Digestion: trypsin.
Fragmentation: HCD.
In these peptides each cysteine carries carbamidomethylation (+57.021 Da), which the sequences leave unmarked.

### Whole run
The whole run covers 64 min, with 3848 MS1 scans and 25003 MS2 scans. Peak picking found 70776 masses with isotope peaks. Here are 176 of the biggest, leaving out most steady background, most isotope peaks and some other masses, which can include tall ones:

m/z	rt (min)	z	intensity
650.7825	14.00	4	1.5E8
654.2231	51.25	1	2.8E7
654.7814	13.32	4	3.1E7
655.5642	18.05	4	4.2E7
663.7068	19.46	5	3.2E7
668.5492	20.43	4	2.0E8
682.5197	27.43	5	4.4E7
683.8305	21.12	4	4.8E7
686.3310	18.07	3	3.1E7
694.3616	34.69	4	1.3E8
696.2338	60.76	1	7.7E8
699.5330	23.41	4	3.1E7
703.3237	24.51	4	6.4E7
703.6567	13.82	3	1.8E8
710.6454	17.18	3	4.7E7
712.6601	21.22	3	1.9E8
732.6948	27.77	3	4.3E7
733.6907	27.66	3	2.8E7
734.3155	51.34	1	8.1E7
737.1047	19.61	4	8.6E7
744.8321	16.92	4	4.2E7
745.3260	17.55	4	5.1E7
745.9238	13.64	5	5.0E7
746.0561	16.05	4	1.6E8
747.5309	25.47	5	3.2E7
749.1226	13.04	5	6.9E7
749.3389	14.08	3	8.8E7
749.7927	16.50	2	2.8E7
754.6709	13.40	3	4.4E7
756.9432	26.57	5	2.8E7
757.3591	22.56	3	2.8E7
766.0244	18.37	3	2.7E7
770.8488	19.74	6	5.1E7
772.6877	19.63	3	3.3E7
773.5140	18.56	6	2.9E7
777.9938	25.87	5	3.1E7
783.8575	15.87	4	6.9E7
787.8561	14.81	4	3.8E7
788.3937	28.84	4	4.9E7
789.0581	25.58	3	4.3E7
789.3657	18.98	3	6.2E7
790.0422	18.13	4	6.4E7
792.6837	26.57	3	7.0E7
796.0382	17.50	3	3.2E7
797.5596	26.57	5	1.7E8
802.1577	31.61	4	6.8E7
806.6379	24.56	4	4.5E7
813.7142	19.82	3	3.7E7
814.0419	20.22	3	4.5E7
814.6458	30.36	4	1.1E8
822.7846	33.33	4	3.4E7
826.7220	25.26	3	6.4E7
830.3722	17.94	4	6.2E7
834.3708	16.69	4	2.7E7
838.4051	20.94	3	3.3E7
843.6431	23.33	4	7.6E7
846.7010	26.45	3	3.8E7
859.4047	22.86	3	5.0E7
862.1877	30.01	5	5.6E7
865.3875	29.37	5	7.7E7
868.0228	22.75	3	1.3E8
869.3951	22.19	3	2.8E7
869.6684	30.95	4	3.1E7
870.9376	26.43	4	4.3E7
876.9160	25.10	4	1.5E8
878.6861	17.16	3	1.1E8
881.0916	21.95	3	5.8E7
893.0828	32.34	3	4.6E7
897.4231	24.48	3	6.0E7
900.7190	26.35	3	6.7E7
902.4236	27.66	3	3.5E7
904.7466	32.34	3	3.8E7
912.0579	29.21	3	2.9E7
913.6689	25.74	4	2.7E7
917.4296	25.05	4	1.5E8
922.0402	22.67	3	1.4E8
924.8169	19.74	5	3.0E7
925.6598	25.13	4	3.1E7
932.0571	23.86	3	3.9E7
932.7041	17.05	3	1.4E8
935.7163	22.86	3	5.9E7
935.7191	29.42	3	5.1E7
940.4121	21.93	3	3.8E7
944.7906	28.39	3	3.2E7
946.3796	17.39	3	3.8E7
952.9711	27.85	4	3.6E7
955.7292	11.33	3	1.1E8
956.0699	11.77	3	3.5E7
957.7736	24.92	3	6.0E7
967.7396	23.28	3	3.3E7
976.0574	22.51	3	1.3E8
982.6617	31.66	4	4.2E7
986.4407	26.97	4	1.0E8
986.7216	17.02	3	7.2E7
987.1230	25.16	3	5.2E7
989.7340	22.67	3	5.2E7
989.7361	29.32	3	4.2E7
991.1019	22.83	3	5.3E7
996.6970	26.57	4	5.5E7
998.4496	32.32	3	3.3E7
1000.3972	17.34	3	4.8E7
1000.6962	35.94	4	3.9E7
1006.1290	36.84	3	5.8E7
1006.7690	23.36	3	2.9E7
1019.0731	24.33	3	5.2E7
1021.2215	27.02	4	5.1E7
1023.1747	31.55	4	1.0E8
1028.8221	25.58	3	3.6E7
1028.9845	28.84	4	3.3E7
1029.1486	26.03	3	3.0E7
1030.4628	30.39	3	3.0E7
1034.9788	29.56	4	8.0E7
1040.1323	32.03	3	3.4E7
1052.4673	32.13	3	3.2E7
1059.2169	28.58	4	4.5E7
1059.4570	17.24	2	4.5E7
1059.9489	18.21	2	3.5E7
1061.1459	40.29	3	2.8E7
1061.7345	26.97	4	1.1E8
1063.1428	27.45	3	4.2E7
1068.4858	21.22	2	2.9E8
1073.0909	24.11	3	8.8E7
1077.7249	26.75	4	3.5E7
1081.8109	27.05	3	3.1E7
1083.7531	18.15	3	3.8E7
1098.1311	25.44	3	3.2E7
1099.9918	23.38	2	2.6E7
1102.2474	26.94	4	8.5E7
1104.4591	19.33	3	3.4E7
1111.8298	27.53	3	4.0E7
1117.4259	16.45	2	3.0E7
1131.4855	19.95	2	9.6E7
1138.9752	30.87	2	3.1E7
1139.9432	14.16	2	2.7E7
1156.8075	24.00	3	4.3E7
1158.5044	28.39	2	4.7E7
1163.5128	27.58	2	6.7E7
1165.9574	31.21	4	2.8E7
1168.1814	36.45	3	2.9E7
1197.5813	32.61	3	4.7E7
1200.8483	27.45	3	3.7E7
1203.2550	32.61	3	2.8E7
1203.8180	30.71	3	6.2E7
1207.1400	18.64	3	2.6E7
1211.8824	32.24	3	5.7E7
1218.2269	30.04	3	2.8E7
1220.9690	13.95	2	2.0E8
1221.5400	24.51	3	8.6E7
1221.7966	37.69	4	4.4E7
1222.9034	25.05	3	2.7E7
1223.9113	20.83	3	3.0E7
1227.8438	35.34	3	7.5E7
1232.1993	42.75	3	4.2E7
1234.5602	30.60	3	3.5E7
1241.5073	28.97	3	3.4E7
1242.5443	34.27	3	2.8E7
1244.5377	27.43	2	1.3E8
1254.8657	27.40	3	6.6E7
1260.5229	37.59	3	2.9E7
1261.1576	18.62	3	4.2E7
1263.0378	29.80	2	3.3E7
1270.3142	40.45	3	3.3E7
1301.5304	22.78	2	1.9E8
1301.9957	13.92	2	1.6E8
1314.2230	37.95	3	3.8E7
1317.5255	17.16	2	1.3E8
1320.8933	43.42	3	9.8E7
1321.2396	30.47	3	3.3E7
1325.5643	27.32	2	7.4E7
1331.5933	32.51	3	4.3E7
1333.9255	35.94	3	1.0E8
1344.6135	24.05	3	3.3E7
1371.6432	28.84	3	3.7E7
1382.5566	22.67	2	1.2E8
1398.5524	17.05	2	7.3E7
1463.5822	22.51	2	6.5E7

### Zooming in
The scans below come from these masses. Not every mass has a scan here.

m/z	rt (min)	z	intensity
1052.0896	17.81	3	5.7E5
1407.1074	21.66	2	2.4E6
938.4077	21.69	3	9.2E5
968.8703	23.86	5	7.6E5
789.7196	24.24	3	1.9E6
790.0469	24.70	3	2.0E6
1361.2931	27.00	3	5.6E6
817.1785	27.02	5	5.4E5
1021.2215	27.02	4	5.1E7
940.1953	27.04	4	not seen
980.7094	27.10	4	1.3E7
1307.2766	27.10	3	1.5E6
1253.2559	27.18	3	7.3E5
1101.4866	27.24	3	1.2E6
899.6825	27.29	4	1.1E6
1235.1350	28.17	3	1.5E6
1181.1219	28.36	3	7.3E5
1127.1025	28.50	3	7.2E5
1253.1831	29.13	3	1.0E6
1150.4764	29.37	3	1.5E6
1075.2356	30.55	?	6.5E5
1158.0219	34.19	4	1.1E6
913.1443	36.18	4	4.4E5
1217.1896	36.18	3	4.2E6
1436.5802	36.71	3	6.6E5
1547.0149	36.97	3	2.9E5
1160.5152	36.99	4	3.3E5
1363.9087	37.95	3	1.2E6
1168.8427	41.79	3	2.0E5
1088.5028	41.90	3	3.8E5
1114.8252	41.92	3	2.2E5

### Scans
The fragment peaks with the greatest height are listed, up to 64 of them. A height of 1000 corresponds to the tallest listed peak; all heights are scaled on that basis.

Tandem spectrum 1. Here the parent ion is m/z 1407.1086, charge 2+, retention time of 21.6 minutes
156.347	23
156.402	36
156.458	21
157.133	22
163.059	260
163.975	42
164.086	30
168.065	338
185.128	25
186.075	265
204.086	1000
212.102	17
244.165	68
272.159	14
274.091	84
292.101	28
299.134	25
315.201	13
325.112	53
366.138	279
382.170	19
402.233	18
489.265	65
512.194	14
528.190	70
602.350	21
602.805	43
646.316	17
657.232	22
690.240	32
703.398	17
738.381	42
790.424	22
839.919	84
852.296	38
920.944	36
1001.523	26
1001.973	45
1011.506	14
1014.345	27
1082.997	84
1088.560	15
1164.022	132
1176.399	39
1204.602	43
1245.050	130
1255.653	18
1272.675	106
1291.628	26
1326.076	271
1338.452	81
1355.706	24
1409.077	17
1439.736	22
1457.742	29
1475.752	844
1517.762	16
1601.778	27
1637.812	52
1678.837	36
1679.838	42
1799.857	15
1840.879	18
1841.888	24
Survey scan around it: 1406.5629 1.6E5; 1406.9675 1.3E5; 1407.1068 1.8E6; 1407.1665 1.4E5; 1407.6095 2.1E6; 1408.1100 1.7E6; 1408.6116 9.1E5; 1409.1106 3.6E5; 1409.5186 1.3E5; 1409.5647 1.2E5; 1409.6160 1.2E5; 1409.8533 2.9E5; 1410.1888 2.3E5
Interpreted peaks:
244.165 y2
315.201 y3
402.233 y4
489.265 y5
602.350 y6
703.398 y7
790.424 y8
1001.523 y10
1088.560 y11
185.128 b2
272.159 b3
1011.506 b11-H2O
157.133 a2
168.065 HexNAc-2H2O
186.075 HexNAc-H2O
204.086 HexNAc
366.138 HexHexNAc
528.190 Hex2HexNAc
738.381 Y1 2+
839.919 Y2 2+
920.944 Y3 2+
1001.973 Y4 2+
1082.997 Y5 2+
1272.675 Y0
1475.752 Y1
1678.837 Y2
1840.879 Y3
212.102 int PN
299.134 int SPN
1679.838 Y2 iso1
1841.888 Y3 iso1
Peptide call: ALSPNSTISSAPK, glycosylated (about 1541 Da of glycan, composition uncertain), 0.90

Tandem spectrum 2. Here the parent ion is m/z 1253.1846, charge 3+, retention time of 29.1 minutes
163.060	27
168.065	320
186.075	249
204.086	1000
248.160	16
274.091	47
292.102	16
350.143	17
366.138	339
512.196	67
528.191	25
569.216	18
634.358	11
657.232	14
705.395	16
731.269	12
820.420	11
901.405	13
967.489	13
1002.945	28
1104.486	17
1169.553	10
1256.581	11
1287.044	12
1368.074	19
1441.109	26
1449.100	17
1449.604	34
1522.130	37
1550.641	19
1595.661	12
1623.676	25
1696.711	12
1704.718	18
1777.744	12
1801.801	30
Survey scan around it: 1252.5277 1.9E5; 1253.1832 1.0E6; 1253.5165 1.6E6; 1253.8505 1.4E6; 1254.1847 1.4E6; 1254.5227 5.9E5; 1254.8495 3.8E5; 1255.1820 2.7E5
Interpreted peaks:
248.160 y2
634.358 y5
705.395 y6
820.420 y7
967.489 y8
1169.553 y10
1256.581 y11
168.065 HexNAc-2H2O
186.075 HexNAc-H2O
204.086 HexNAc
366.138 HexHexNAc
512.196 HexHexNAcFuc
528.191 Hex2HexNAc
901.405 Y0 2+
1002.945 Y1 2+
1104.486 Y2 2+
1801.801 Y0
Peptide call: TAVNCSSDFDACLITK, glycosylated (about 1956 Da of glycan, composition uncertain), 0.90

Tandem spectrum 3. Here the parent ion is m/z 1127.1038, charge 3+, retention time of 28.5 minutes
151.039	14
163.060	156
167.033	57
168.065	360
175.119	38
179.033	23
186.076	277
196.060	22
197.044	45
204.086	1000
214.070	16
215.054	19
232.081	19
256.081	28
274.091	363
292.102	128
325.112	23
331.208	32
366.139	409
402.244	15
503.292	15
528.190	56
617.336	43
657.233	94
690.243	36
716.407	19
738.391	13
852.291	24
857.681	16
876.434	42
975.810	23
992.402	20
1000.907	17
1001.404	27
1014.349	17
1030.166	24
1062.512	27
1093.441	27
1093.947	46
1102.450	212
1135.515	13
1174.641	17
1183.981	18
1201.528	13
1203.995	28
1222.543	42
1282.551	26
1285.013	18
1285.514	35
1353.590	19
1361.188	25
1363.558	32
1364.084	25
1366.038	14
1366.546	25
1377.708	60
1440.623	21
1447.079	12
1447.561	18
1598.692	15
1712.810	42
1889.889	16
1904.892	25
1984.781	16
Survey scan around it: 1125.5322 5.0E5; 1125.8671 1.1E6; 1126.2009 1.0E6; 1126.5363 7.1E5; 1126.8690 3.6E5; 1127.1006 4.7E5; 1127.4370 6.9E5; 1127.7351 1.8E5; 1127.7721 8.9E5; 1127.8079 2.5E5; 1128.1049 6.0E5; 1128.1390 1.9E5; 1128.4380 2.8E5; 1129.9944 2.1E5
Interpreted peaks:
175.119 y1
331.208 y3
402.244 y4
503.292 y5
617.336 y6
716.407 y7
876.434 y8
1062.512 y9
1222.543 y10
1353.590 y11
1440.623 y12
1598.692 y14
168.065 HexNAc-2H2O
186.076 HexNAc-H2O
204.086 HexNAc
366.139 HexHexNAc
528.190 Hex2HexNAc
1000.907 Y0 2+
1102.450 Y1 2+
1203.995 Y2 2+
1285.013 Y3 2+
1366.038 Y4 2+
1447.079 Y5 2+
1001.404 Y0 2+ iso1
1285.514 Y3 2+ iso1
1366.546 Y4 2+ iso1
Peptide call: QCNGTSMCWCVNTAGVR with an N-glycan of about 1378 Da, composition not settled, 0.90

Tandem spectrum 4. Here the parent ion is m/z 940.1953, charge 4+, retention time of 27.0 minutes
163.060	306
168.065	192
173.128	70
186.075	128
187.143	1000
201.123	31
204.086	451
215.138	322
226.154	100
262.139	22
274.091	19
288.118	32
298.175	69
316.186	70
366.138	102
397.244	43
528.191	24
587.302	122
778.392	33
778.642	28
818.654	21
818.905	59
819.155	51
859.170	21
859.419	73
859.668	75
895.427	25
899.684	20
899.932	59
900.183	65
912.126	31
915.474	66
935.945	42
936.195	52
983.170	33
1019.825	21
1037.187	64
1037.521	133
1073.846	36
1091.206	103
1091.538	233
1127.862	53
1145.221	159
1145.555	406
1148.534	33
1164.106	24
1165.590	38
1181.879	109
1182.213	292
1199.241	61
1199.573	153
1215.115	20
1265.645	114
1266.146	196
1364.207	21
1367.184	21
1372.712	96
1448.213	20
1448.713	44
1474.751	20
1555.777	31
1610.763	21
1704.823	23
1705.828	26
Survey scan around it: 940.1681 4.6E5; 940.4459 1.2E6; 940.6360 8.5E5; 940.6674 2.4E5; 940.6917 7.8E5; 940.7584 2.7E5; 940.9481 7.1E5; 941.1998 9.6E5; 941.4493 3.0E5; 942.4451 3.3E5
Interpreted peaks: nothing assigned
Peptide call: no confident match

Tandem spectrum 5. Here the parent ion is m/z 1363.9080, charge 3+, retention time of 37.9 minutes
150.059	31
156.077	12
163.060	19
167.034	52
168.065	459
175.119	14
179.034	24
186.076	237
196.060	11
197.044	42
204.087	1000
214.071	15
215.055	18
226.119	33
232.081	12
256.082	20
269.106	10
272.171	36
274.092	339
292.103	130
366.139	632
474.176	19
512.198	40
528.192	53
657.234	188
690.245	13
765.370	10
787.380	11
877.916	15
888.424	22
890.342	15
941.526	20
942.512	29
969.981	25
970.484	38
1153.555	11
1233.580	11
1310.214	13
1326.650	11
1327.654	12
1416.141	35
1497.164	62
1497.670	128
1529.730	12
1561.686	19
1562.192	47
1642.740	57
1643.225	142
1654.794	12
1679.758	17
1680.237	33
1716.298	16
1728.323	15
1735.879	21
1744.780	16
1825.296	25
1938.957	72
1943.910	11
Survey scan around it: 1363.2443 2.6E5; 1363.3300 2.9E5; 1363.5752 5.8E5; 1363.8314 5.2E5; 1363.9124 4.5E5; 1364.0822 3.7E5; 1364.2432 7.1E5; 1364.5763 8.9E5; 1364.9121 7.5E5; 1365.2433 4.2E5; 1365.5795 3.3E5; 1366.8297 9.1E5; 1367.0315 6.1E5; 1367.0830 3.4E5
Interpreted peaks:
156.077 y1
474.176 y4
787.380 y7
888.424 y8
1326.650 y12
168.065 HexNAc-2H2O
186.076 HexNAc-H2O
204.087 HexNAc
366.139 HexHexNAc
528.192 Hex2HexNAc
969.981 Y1 2+
1233.580 Y4 2+
1735.879 Y0
1938.957 Y1
226.119 int PQ
970.484 Y1 2+ iso1
1327.654 y12 iso1
Peptide call: ALPQPQNVTSLLGCTH, glycosylated (about 2353 Da of glycan, composition uncertain), taking the precursor as the M+1 isotope peak, 0.90

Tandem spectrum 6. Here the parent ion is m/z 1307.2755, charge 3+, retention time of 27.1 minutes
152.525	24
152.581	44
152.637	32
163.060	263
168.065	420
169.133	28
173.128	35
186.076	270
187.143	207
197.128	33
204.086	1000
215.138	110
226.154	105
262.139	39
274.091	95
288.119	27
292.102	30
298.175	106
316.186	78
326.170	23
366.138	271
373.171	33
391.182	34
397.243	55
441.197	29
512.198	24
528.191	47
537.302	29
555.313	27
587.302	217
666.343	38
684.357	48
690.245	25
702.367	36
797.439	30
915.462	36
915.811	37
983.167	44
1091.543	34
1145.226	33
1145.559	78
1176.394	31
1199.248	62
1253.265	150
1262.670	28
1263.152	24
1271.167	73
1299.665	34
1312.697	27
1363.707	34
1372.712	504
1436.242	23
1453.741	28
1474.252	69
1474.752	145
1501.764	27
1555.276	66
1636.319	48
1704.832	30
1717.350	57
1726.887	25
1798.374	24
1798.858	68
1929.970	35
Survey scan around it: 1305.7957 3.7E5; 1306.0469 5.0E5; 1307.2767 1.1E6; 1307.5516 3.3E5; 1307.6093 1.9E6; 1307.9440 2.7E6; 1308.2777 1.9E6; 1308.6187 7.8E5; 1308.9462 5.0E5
Interpreted peaks:
262.139 y2
391.182 y3
587.302 y5
1726.887 y16
215.138 b2
316.186 b3
702.367 b7
373.171 y3-H2O
197.128 b2-H2O
298.175 b3-H2O
397.243 b4-H2O
555.313 b6-H2O
684.357 b7-H2O
797.439 b8-H2O
187.143 a2
168.065 HexNAc-2H2O
186.076 HexNAc-H2O
204.086 HexNAc
366.138 HexHexNAc
528.191 Hex2HexNAc
983.167 Y2 3+
1145.226 Y5 3+
1271.167 Y0 2+
1372.712 Y1 2+
1474.252 Y2 2+
1555.276 Y3 2+
226.154 int PK
288.119 int SAE
326.170 int PVE
441.197 int PVED
1145.559 Y5 3+ iso1
1474.752 Y2 2+ iso1
Peptide call: TITVSAELPKPSISSN[+1378.4757]NSKPVEDK, 0.90

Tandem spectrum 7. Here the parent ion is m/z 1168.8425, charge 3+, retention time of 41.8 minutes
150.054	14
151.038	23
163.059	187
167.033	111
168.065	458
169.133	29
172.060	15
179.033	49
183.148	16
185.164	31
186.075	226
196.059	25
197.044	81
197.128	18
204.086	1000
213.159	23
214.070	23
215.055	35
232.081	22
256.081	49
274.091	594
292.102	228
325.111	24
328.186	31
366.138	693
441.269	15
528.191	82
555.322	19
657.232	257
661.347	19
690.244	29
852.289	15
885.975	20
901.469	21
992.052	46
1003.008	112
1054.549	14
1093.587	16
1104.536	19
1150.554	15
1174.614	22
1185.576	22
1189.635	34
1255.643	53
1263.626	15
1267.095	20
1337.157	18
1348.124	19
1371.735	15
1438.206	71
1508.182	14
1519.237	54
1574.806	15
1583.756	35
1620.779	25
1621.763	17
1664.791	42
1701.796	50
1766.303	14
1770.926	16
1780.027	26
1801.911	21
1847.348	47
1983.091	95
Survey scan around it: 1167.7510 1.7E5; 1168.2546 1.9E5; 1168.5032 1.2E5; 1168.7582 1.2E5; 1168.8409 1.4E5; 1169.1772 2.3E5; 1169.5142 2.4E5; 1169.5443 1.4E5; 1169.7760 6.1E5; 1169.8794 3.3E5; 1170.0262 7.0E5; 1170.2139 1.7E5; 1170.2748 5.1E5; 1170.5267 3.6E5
Interpreted peaks:
661.347 y6
213.159 b2
328.186 b3
441.269 b4
1054.549 b9
185.164 a2
168.065 HexNAc-2H2O
186.075 HexNAc-H2O
204.086 HexNAc
366.138 HexHexNAc
528.191 Hex2HexNAc
901.469 Y0 2+
1003.008 Y1 2+
1104.536 Y2 2+
1185.576 Y3 2+
1801.911 Y0
Peptide call: VIDLWDLAQSANLTDK carrying about 1703 Da of N-glycan of unsettled composition, 0.90

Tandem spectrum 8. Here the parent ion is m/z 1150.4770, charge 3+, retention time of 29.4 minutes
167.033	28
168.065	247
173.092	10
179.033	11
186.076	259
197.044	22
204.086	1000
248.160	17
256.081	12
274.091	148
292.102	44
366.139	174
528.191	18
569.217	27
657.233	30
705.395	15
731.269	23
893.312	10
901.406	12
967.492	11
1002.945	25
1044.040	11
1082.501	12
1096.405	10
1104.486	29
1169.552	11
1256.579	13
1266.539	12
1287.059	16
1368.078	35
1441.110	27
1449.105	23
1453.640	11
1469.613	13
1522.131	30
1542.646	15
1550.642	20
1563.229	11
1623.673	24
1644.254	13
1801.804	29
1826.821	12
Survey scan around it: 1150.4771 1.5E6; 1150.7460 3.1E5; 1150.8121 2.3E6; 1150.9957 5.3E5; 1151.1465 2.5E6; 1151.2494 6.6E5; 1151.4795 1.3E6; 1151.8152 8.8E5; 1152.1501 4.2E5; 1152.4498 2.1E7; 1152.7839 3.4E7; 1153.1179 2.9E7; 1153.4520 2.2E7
Interpreted peaks:
248.160 y2
705.395 y6
967.492 y8
1169.552 y10
1256.579 y11
173.092 b2
168.065 HexNAc-2H2O
186.076 HexNAc-H2O
204.086 HexNAc
366.139 HexHexNAc
528.191 Hex2HexNAc
901.406 Y0 2+
1002.945 Y1 2+
1104.486 Y2 2+
1266.539 Y4 2+
1801.804 Y0
Peptide call: TAVNCSSDFDACLITK, glycosylated (about 1648 Da of glycan, composition uncertain), 0.90

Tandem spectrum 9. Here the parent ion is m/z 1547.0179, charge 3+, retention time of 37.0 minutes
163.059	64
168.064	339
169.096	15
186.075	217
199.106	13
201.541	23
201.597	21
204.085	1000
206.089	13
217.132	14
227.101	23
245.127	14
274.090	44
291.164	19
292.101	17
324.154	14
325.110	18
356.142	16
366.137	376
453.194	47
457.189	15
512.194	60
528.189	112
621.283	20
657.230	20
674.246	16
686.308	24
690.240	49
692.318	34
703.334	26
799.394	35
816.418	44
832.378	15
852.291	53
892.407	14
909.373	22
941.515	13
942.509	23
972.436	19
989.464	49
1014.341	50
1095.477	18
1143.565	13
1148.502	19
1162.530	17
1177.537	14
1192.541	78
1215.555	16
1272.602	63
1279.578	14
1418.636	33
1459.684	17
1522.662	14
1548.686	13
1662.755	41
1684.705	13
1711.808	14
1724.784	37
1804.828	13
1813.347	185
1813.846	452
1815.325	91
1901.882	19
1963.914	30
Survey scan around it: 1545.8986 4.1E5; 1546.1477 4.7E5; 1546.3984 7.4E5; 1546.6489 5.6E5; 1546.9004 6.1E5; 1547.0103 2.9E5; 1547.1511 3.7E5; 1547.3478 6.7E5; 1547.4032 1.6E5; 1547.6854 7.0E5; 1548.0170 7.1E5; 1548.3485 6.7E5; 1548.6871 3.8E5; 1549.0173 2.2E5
Interpreted peaks:
291.164 y3
892.407 y9
989.464 y10
1215.555 y12
1459.684 y14
703.334 b7
816.418 b8
1143.565 b11
1272.602 b12
1724.784 b16
1963.914 b19
972.436 y10-NH3
686.308 b7-NH3
799.394 b8-NH3
1804.828 b17-NH3
168.064 HexNAc-2H2O
186.075 HexNAc-H2O
204.085 HexNAc
366.137 HexHexNAc
528.189 Hex2HexNAc
1711.808 Y0 2+
1813.347 Y1 2+
169.096 int PA
199.106 int PT
217.132 int PF-CO
227.101 int EP
245.127 int PF
324.154 int EPP
356.142 int EEP
453.194 int EEPP
457.189 int PTEE
621.283 int PPEEPA
1813.846 Y1 2+ iso1
Peptide call: FLDNGGVLPTEEPPEEPAAPFPEPPANSTMGSK plus an N-glycan near 1216 Da; its composition is open, 0.90

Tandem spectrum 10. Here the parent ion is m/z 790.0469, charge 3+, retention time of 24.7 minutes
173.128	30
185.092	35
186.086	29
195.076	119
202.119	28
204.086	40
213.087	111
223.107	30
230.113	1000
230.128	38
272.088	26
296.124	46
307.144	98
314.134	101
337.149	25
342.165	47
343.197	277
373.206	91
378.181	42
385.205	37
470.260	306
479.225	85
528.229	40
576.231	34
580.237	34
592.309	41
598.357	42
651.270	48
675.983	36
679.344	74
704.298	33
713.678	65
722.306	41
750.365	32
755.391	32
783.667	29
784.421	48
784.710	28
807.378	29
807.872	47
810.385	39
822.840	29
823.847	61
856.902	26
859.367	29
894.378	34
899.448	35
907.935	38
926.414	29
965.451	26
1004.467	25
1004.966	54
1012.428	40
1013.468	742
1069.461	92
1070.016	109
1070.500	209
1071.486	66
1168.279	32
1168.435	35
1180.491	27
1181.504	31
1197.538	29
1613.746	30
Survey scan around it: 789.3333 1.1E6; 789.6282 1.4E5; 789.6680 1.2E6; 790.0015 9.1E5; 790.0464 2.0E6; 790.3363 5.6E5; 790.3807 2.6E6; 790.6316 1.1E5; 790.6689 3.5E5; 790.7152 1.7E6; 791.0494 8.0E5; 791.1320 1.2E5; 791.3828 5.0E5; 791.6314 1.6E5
Interpreted peaks:
373.206 y3
470.260 y4
598.357 y5
784.421 y7
899.448 y8
592.309 y11 2+
1613.746 y16
807.378 y16 2+
856.902 y17 2+
1013.468 y20 2+
675.983 y20 3+
1070.016 y21 2+
713.678 y21 3+
230.113 b2
343.197 b3
755.391 b7
1004.467 y20-H2O 2+
1004.966 y20-NH3 2+
213.087 b2-NH3
202.119 a2
296.124 int PDT-H2O
314.134 int PDT
528.229 int PDTVN[+0.9840]
Peptide call: TQIPDTVN[+0.9840]GGNSGNLDGEKPPEK, 0.55; else TQIPDTVNGGN[+0.9840]SGNLDGEKPPEK, 0.25; else TQIPDTVNGGNSGN[+0.9840]LDGEKPPEK, 0.05
These differ only in where the modification sits.

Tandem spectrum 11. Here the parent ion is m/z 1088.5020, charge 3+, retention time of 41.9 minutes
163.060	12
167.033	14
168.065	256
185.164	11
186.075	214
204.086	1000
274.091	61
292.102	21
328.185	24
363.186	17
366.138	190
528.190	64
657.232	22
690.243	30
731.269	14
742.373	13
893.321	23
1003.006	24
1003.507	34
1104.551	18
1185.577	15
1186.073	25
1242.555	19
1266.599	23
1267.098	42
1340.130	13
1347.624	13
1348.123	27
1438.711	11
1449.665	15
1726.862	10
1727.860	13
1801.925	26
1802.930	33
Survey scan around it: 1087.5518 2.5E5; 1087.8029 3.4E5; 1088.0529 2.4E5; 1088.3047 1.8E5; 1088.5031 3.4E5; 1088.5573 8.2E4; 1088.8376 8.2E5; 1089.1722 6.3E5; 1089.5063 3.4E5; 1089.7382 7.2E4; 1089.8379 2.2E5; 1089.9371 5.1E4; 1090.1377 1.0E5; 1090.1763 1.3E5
Interpreted peaks:
363.186 y3
328.185 b3
742.373 b6
185.164 a2
168.065 HexNAc-2H2O
186.075 HexNAc-H2O
204.086 HexNAc
366.138 HexHexNAc
528.190 Hex2HexNAc
1003.006 Y1 2+
1104.551 Y2 2+
1185.577 Y3 2+
1266.599 Y4 2+
1347.624 Y5 2+
1801.925 Y0
1003.507 Y1 2+ iso1
1186.073 Y3 2+ iso1
1267.098 Y4 2+ iso1
1348.123 Y5 2+ iso1
1802.930 Y0 iso1
Peptide call: VIDLWDLAQSANLTDK carrying about 1461 Da of N-glycan of unsettled composition, taking the precursor as the M+1 isotope peak, 0.90

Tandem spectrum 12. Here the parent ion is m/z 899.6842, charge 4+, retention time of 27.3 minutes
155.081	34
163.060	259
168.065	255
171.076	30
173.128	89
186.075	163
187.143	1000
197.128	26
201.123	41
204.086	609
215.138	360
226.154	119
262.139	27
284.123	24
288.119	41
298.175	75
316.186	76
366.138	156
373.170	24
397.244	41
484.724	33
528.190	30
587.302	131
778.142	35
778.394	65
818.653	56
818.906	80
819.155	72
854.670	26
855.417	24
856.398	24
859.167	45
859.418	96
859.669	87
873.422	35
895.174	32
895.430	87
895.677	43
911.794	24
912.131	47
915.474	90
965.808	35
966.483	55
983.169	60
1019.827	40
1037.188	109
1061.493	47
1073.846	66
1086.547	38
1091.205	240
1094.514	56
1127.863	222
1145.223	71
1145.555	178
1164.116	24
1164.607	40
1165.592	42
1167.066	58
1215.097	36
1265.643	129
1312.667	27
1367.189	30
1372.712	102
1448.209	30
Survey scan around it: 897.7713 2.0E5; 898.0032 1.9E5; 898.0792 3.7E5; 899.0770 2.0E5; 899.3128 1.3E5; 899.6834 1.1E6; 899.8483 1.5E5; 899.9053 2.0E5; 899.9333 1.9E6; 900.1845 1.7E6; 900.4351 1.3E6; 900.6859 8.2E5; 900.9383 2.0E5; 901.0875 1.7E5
Interpreted peaks: nothing assigned
Peptide call: no confident match

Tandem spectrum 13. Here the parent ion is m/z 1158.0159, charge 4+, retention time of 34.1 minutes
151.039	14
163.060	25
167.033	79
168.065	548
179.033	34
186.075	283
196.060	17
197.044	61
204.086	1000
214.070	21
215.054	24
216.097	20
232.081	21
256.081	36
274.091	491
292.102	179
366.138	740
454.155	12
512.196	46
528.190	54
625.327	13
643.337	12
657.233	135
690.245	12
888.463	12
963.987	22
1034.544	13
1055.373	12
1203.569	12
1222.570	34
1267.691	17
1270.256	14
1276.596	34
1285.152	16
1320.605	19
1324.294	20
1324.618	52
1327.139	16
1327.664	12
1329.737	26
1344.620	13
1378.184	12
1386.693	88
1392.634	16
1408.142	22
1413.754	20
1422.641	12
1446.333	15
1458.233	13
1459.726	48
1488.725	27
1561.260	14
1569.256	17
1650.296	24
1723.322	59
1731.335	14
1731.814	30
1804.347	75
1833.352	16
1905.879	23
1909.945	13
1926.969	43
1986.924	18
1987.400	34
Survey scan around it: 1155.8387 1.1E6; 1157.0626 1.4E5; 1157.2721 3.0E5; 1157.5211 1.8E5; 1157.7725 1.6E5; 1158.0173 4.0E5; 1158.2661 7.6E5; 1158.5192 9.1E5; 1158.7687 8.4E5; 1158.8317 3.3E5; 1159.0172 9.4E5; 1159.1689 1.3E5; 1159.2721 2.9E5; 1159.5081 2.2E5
Interpreted peaks: nothing assigned
Peptide call: not identified

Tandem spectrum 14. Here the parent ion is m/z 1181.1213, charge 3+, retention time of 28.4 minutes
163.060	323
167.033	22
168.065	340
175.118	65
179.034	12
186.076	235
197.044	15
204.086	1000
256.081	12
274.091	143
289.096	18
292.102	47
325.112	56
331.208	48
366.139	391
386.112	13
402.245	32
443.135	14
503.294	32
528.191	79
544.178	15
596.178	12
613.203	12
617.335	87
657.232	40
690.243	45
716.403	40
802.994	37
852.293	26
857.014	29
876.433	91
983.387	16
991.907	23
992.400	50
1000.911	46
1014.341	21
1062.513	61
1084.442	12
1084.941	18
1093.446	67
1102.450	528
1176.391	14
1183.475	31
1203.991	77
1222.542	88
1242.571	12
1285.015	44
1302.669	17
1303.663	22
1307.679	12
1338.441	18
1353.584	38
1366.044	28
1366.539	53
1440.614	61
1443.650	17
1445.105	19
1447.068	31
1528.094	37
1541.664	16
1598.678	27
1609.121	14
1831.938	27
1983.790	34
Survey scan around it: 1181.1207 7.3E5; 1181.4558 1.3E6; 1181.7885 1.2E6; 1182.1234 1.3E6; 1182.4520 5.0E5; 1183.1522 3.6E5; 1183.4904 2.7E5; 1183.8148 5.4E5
Interpreted peaks:
175.118 y1
331.208 y3
402.245 y4
503.294 y5
617.335 y6
716.403 y7
876.433 y8
1062.513 y9
1222.542 y10
1353.584 y11
1440.614 y12
1541.664 y13
1598.678 y14
289.096 b2
386.112 b3-NH3
443.135 b4-NH3
544.178 b5-NH3
168.065 HexNAc-2H2O
186.076 HexNAc-H2O
204.086 HexNAc
366.139 HexHexNAc
528.191 Hex2HexNAc
802.994 Y2 3+
857.014 Y3 3+
1000.911 Y0 2+
1102.450 Y1 2+
1203.991 Y2 2+
1285.015 Y3 2+
1366.044 Y4 2+
1447.068 Y5 2+
1366.539 Y4 2+ iso1
Peptide call: QCNGTSMCWCVNTAGVR plus an N-glycan near 1541 Da; its composition is open, 0.90

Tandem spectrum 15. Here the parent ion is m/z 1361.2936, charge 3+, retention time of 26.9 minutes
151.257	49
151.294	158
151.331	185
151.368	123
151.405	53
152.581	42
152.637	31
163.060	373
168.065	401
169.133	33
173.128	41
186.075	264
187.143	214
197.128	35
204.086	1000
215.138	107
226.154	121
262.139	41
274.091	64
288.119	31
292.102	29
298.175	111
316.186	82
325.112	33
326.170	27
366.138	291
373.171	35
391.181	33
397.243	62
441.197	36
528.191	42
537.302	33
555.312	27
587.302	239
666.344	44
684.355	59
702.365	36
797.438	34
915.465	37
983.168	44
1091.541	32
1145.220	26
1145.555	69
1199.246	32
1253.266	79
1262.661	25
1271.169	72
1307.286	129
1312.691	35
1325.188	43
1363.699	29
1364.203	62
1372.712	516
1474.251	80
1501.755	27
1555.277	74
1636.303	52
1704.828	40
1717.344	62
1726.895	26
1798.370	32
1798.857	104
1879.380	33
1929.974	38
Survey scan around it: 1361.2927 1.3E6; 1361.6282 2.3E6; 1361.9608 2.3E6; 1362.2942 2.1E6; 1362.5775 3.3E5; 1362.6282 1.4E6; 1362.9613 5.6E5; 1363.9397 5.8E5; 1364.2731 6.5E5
Interpreted peaks:
262.139 y2
391.181 y3
587.302 y5
1501.755 y14
1726.895 y16
215.138 b2
316.186 b3
702.365 b7
373.171 y3-H2O
197.128 b2-H2O
298.175 b3-H2O
397.243 b4-H2O
555.312 b6-H2O
684.355 b7-H2O
797.438 b8-H2O
187.143 a2
168.065 HexNAc-2H2O
186.075 HexNAc-H2O
204.086 HexNAc
366.138 HexHexNAc
528.191 Hex2HexNAc
983.168 Y2 3+
1145.220 Y5 3+
1271.169 Y0 2+
1372.712 Y1 2+
1474.251 Y2 2+
1555.277 Y3 2+
1636.303 Y4 2+
226.154 int PK
288.119 int SAE
326.170 int PVE
441.197 int PVED
1145.555 Y5 3+ iso1
Peptide call: TITVSAELPKPSISSN[+1540.5285]NSKPVEDK, 0.90

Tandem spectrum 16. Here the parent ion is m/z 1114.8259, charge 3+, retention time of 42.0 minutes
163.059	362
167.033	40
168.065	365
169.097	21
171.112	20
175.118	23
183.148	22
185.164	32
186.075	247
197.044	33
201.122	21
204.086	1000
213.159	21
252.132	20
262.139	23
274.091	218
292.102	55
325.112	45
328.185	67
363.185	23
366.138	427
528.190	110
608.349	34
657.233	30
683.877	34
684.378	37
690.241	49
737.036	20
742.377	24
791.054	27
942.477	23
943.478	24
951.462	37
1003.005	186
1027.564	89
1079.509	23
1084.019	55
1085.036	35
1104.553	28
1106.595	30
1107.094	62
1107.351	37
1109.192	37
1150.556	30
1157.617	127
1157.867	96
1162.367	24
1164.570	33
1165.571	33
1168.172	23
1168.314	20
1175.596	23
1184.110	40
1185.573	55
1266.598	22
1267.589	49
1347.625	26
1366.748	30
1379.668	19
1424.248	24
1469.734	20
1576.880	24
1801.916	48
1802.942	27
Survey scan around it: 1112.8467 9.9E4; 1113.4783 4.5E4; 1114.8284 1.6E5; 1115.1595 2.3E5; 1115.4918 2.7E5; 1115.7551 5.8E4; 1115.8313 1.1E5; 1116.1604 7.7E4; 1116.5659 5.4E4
Interpreted peaks:
262.139 y2
363.185 y3
1175.596 y11
213.159 b2
328.185 b3
742.377 b6
185.164 a2
168.065 HexNAc-2H2O
186.075 HexNAc-H2O
204.086 HexNAc
366.138 HexHexNAc
528.190 Hex2HexNAc
1003.005 Y1 2+
1104.553 Y2 2+
1185.573 Y3 2+
1266.598 Y4 2+
1347.625 Y5 2+
1801.916 Y0
Peptide call: VIDLWDLAQSANLTDK plus an N-glycan near 1541 Da; its composition is open, 0.90

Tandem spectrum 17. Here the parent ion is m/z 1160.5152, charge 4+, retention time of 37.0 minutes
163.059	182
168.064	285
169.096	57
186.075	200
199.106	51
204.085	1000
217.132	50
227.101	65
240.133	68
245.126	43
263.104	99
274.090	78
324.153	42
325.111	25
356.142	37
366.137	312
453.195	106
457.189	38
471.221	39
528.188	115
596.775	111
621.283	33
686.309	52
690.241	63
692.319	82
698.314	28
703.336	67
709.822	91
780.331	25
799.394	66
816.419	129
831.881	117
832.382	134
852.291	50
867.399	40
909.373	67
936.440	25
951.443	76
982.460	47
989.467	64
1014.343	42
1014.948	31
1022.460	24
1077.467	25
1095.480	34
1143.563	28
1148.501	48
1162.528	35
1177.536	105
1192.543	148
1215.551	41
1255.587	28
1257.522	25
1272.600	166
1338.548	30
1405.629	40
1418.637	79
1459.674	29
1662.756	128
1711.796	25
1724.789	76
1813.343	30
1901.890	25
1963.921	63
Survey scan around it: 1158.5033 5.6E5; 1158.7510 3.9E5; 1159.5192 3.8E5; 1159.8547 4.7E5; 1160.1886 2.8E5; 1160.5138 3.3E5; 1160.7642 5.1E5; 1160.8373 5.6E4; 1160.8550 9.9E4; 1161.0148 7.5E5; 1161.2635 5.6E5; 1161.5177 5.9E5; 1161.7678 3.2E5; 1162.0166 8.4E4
Interpreted peaks:
989.467 y10
1215.551 y12
1459.674 y14
703.336 b7
816.419 b8
1143.563 b11
1272.600 b12
1724.789 b16
1963.921 b19
686.309 b7-NH3
799.394 b8-NH3
168.064 HexNAc-2H2O
186.075 HexNAc-H2O
204.085 HexNAc
366.137 HexHexNAc
528.188 Hex2HexNAc
1711.796 Y0 2+
1813.343 Y1 2+
169.096 int PA
199.106 int PT
217.132 int PF-CO
227.101 int EP
240.133 int PAA
245.126 int PF
324.153 int EPP
356.142 int EEP
453.195 int EEPP
457.189 int PTEE
471.221 int PFPE
621.283 int PPEEPA
Peptide call: FLDNGGVLPTEEPPEEPAAPFPEPPANSTMGSK plus an N-glycan near 1216 Da; its composition is open, 0.90

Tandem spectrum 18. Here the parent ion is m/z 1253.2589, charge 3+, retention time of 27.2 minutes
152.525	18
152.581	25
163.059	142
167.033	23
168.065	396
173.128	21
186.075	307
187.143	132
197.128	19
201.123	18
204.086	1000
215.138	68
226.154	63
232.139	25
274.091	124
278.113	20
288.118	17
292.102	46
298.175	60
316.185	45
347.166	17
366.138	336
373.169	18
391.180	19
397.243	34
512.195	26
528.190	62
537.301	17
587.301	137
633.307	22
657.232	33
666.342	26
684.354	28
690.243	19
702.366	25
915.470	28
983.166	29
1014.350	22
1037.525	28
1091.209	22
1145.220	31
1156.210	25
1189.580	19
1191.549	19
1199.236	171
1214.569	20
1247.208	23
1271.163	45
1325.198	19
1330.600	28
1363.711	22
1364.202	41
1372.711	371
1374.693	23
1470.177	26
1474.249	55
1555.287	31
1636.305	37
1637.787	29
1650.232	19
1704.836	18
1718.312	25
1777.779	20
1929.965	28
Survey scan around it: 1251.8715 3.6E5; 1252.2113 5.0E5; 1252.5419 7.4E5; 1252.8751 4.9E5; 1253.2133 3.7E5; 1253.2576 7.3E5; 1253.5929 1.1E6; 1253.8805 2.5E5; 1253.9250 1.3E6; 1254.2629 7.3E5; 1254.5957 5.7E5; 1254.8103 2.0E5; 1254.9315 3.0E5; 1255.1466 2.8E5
Interpreted peaks:
391.180 y3
587.301 y5
215.138 b2
316.185 b3
702.366 b7
373.169 y3-H2O
197.128 b2-H2O
298.175 b3-H2O
397.243 b4-H2O
684.354 b7-H2O
187.143 a2
168.065 HexNAc-2H2O
186.075 HexNAc-H2O
204.086 HexNAc
366.138 HexHexNAc
528.190 Hex2HexNAc
915.470 Y1 3+
983.166 Y2 3+
1091.209 Y4 3+
1145.220 Y5 3+
1271.163 Y0 2+
1372.711 Y1 2+
1474.249 Y2 2+
1555.287 Y3 2+
1636.305 Y4 2+
173.128 int TV-CO
201.123 int TV
226.154 int PK
288.118 int SAE
Peptide call: TITVSAELPKPSISSNNSKPVEDK, glycosylated (about 1216 Da of glycan, composition uncertain), 0.90

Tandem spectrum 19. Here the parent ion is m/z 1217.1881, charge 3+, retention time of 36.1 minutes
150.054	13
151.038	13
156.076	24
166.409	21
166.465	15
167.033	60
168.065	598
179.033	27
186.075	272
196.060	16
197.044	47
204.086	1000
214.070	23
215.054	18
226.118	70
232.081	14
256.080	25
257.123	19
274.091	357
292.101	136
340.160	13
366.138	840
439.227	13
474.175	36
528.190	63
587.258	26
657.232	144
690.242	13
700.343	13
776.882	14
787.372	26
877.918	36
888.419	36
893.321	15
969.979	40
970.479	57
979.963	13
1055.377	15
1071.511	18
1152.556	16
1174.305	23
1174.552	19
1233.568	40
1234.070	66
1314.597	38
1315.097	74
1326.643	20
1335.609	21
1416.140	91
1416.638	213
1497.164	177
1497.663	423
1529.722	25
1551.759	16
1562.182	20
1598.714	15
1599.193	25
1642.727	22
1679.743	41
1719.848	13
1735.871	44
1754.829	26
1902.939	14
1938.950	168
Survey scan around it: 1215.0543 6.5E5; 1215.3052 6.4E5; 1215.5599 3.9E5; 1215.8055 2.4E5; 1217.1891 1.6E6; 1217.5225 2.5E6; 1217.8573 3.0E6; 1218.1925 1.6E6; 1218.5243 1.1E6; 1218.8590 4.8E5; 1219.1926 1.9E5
Interpreted peaks:
156.076 y1
257.123 y2
474.175 y4
587.258 y5
700.343 y6
787.372 y7
888.419 y8
1326.643 y12
1551.759 y14
168.065 HexNAc-2H2O
186.075 HexNAc-H2O
204.086 HexNAc
274.091 NeuAc-H2O
292.101 NeuAc
366.138 HexHexNAc
528.190 Hex2HexNAc
657.232 HexHexNAcNeuAc
969.979 Y1 2+
1071.511 Y2 2+
1152.556 Y3 2+
1233.568 Y4 2+
1314.597 Y5 2+
1735.871 Y0
1938.950 Y1
226.118 int PQ
340.160 int PQN
439.227 int PQNV
970.479 Y1 2+ iso1
1234.070 Y4 2+ iso1
1315.097 Y5 2+ iso1
Peptide call: ALPQPQN[+1913.6770]VTSLLGCTH, 0.90

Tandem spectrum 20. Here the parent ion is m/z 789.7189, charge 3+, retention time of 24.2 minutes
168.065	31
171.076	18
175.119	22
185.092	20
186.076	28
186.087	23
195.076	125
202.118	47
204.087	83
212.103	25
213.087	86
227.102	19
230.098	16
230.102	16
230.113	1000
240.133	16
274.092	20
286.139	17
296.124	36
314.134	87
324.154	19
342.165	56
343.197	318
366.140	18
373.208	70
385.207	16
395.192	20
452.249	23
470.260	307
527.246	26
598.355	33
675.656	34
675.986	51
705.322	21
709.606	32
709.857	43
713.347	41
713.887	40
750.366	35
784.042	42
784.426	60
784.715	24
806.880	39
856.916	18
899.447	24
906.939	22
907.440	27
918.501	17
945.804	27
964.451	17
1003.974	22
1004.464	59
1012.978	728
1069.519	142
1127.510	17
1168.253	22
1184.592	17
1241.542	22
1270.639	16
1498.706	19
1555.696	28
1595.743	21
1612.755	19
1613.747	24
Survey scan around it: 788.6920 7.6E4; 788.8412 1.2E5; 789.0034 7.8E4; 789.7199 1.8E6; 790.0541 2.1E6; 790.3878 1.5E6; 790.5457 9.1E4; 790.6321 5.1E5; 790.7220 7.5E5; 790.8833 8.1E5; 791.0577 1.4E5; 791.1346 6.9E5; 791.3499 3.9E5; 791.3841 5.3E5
Interpreted peaks:
373.208 y3
470.260 y4
598.355 y5
784.426 y7
899.447 y8
1498.706 y15
1612.755 y16
806.880 y16 2+
906.939 y18 2+
964.451 y19 2+
1012.978 y20 2+
675.656 y20 3+
1069.519 y21 2+
713.347 y21 3+
230.113 b2
343.197 b3
452.249 y4-H2O
1003.974 y20-H2O 2+
1004.464 y20-NH3 2+
212.103 b2-H2O
213.087 b2-NH3
202.118 a2
784.042 p-NH3 3+
227.102 int PE
286.139 int LDG
296.124 int PDT-H2O
314.134 int PDT
324.154 int PPE
527.246 int PDTVN
675.986 y20 3+ iso1
907.440 y18 2+ iso1
1613.747 y16 iso1
Peptide call: TQIPDTVNGGNSGNLDGEKPPEK, 0.99

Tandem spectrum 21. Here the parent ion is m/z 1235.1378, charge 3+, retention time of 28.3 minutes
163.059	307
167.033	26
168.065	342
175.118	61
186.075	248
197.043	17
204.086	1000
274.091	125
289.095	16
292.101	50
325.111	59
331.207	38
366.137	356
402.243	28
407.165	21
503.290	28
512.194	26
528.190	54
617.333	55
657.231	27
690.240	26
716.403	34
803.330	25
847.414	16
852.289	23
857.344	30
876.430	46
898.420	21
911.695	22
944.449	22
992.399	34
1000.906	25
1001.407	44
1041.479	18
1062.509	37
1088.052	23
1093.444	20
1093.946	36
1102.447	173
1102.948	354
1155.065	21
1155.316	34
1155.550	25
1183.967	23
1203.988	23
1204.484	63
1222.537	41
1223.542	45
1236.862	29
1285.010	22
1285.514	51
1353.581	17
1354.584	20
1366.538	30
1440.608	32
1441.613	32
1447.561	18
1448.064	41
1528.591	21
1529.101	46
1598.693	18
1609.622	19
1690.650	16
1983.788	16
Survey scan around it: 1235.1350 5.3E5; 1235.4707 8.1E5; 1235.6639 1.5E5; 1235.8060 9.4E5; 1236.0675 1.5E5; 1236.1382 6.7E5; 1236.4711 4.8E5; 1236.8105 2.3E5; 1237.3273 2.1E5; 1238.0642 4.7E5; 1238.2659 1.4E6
Interpreted peaks:
175.118 y1
331.207 y3
402.243 y4
503.290 y5
617.333 y6
716.403 y7
876.430 y8
1062.509 y9
1222.537 y10
1353.581 y11
1440.608 y12
289.095 b2
168.065 HexNAc-2H2O
186.075 HexNAc-H2O
204.086 HexNAc
366.137 HexHexNAc
528.190 Hex2HexNAc
1000.906 Y0 2+
1102.447 Y1 2+
1203.988 Y2 2+
1285.010 Y3 2+
1001.407 Y0 2+ iso1
1102.948 Y1 2+ iso1
1204.484 Y2 2+ iso1
1223.542 y10 iso1
1285.514 Y3 2+ iso1
1354.584 y11 iso1
1441.613 y12 iso1
Peptide call: QCNGTSMCWCVNTAGVR plus an N-glycan near 1703 Da; its composition is open, 0.90

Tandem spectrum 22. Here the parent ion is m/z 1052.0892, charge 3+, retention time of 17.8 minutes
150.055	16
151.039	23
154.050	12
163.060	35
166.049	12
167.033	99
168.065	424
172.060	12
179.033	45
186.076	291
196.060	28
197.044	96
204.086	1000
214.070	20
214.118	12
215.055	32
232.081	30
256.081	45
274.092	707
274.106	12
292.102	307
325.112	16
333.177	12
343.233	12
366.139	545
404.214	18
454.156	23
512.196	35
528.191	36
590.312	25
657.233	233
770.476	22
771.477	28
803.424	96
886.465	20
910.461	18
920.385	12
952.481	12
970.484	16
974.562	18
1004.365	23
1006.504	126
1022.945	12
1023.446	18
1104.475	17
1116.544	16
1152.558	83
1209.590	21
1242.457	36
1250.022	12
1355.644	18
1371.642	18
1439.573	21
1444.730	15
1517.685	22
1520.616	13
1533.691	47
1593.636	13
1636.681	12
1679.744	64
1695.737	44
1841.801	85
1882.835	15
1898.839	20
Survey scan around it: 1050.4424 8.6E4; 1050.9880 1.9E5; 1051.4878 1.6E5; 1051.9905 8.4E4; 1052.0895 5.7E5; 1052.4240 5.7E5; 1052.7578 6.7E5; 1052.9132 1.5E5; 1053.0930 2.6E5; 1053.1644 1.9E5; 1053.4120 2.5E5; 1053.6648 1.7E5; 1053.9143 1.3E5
Interpreted peaks:
333.177 y3
404.214 y4
590.312 y6
214.118 b2
168.065 HexNAc-2H2O
186.076 HexNAc-H2O
204.086 HexNAc
274.092 NeuAc-H2O
292.102 NeuAc
366.139 HexHexNAc
512.196 HexHexNAcFuc
528.191 Hex2HexNAc
657.233 HexHexNAcNeuAc
803.424 Y0
1006.504 Y1
1152.558 Y1+Fuc
1209.590 Y2
1355.644 Y2+Fuc
1371.642 Y3
1533.691 Y4
1695.737 Y5
Peptide call: N[+2350.8304]VSVAEGK, 0.90

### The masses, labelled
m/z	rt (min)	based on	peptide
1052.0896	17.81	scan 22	N[+2350.8304]VSVAEGK
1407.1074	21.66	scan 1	ALSPNSTISSAPK with an N-glycan of about 1541 Da, composition not settled
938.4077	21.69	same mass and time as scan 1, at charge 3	ALSPNSTISSAPK plus an N-glycan near 1541 Da; its composition is open
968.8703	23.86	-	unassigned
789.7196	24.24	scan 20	TQIPDTVNGGNSGNLDGEKPPEK
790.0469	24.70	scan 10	TQIPDTVN[+0.9840]GGNSGNLDGEKPPEK (site uncertain)
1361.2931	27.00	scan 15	TITVSAELPKPSISSN[+1540.5285]NSKPVEDK
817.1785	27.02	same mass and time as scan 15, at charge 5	TITVSAELPKPSISSN[+1540.5285]NSKPVEDK
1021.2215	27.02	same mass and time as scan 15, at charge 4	TITVSAELPKPSISSN[+1540.5285]NSKPVEDK
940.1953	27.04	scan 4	unassigned
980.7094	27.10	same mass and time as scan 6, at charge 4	TITVSAELPKPSISSN[+1378.4757]NSKPVEDK
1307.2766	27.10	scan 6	TITVSAELPKPSISSN[+1378.4757]NSKPVEDK
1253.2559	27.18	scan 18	TITVSAELPKPSISSNNSKPVEDK with an N-glycan of about 1216 Da, composition not settled
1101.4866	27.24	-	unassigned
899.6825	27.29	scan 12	unassigned
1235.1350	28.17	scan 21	QCNGTSMCWCVNTAGVR carrying about 1703 Da of N-glycan of unsettled composition
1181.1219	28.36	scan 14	QCNGTSMCWCVNTAGVR plus an N-glycan near 1541 Da; its composition is open
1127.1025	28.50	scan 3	QCNGTSMCWCVNTAGVR plus an N-glycan near 1378 Da; its composition is open
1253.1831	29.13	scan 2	TAVNCSSDFDACLITK with an N-glycan of about 1956 Da, composition not settled
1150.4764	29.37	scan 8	TAVNCSSDFDACLITK with an N-glycan of about 1648 Da, composition not settled
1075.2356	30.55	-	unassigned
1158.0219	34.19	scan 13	unassigned
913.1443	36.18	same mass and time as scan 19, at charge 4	ALPQPQN[+1913.6770]VTSLLGCTH
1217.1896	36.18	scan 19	ALPQPQN[+1913.6770]VTSLLGCTH
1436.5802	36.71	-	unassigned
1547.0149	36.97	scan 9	FLDNGGVLPTEEPPEEPAAPFPEPPANSTMGSK plus an N-glycan near 1216 Da; its composition is open
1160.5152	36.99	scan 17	FLDNGGVLPTEEPPEEPAAPFPEPPANSTMGSK plus an N-glycan near 1216 Da; its composition is open
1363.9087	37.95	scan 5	ALPQPQNVTSLLGCTH plus an N-glycan near 2353 Da; its composition is open, taking the precursor as the M+1 isotope peak
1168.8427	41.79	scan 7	VIDLWDLAQSANLTDK plus an N-glycan near 1703 Da; its composition is open
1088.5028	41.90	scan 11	VIDLWDLAQSANLTDK carrying about 1461 Da of N-glycan of unsettled composition, taking the precursor as the M+1 isotope peak
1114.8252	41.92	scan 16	VIDLWDLAQSANLTDK plus an N-glycan near 1541 Da; its composition is open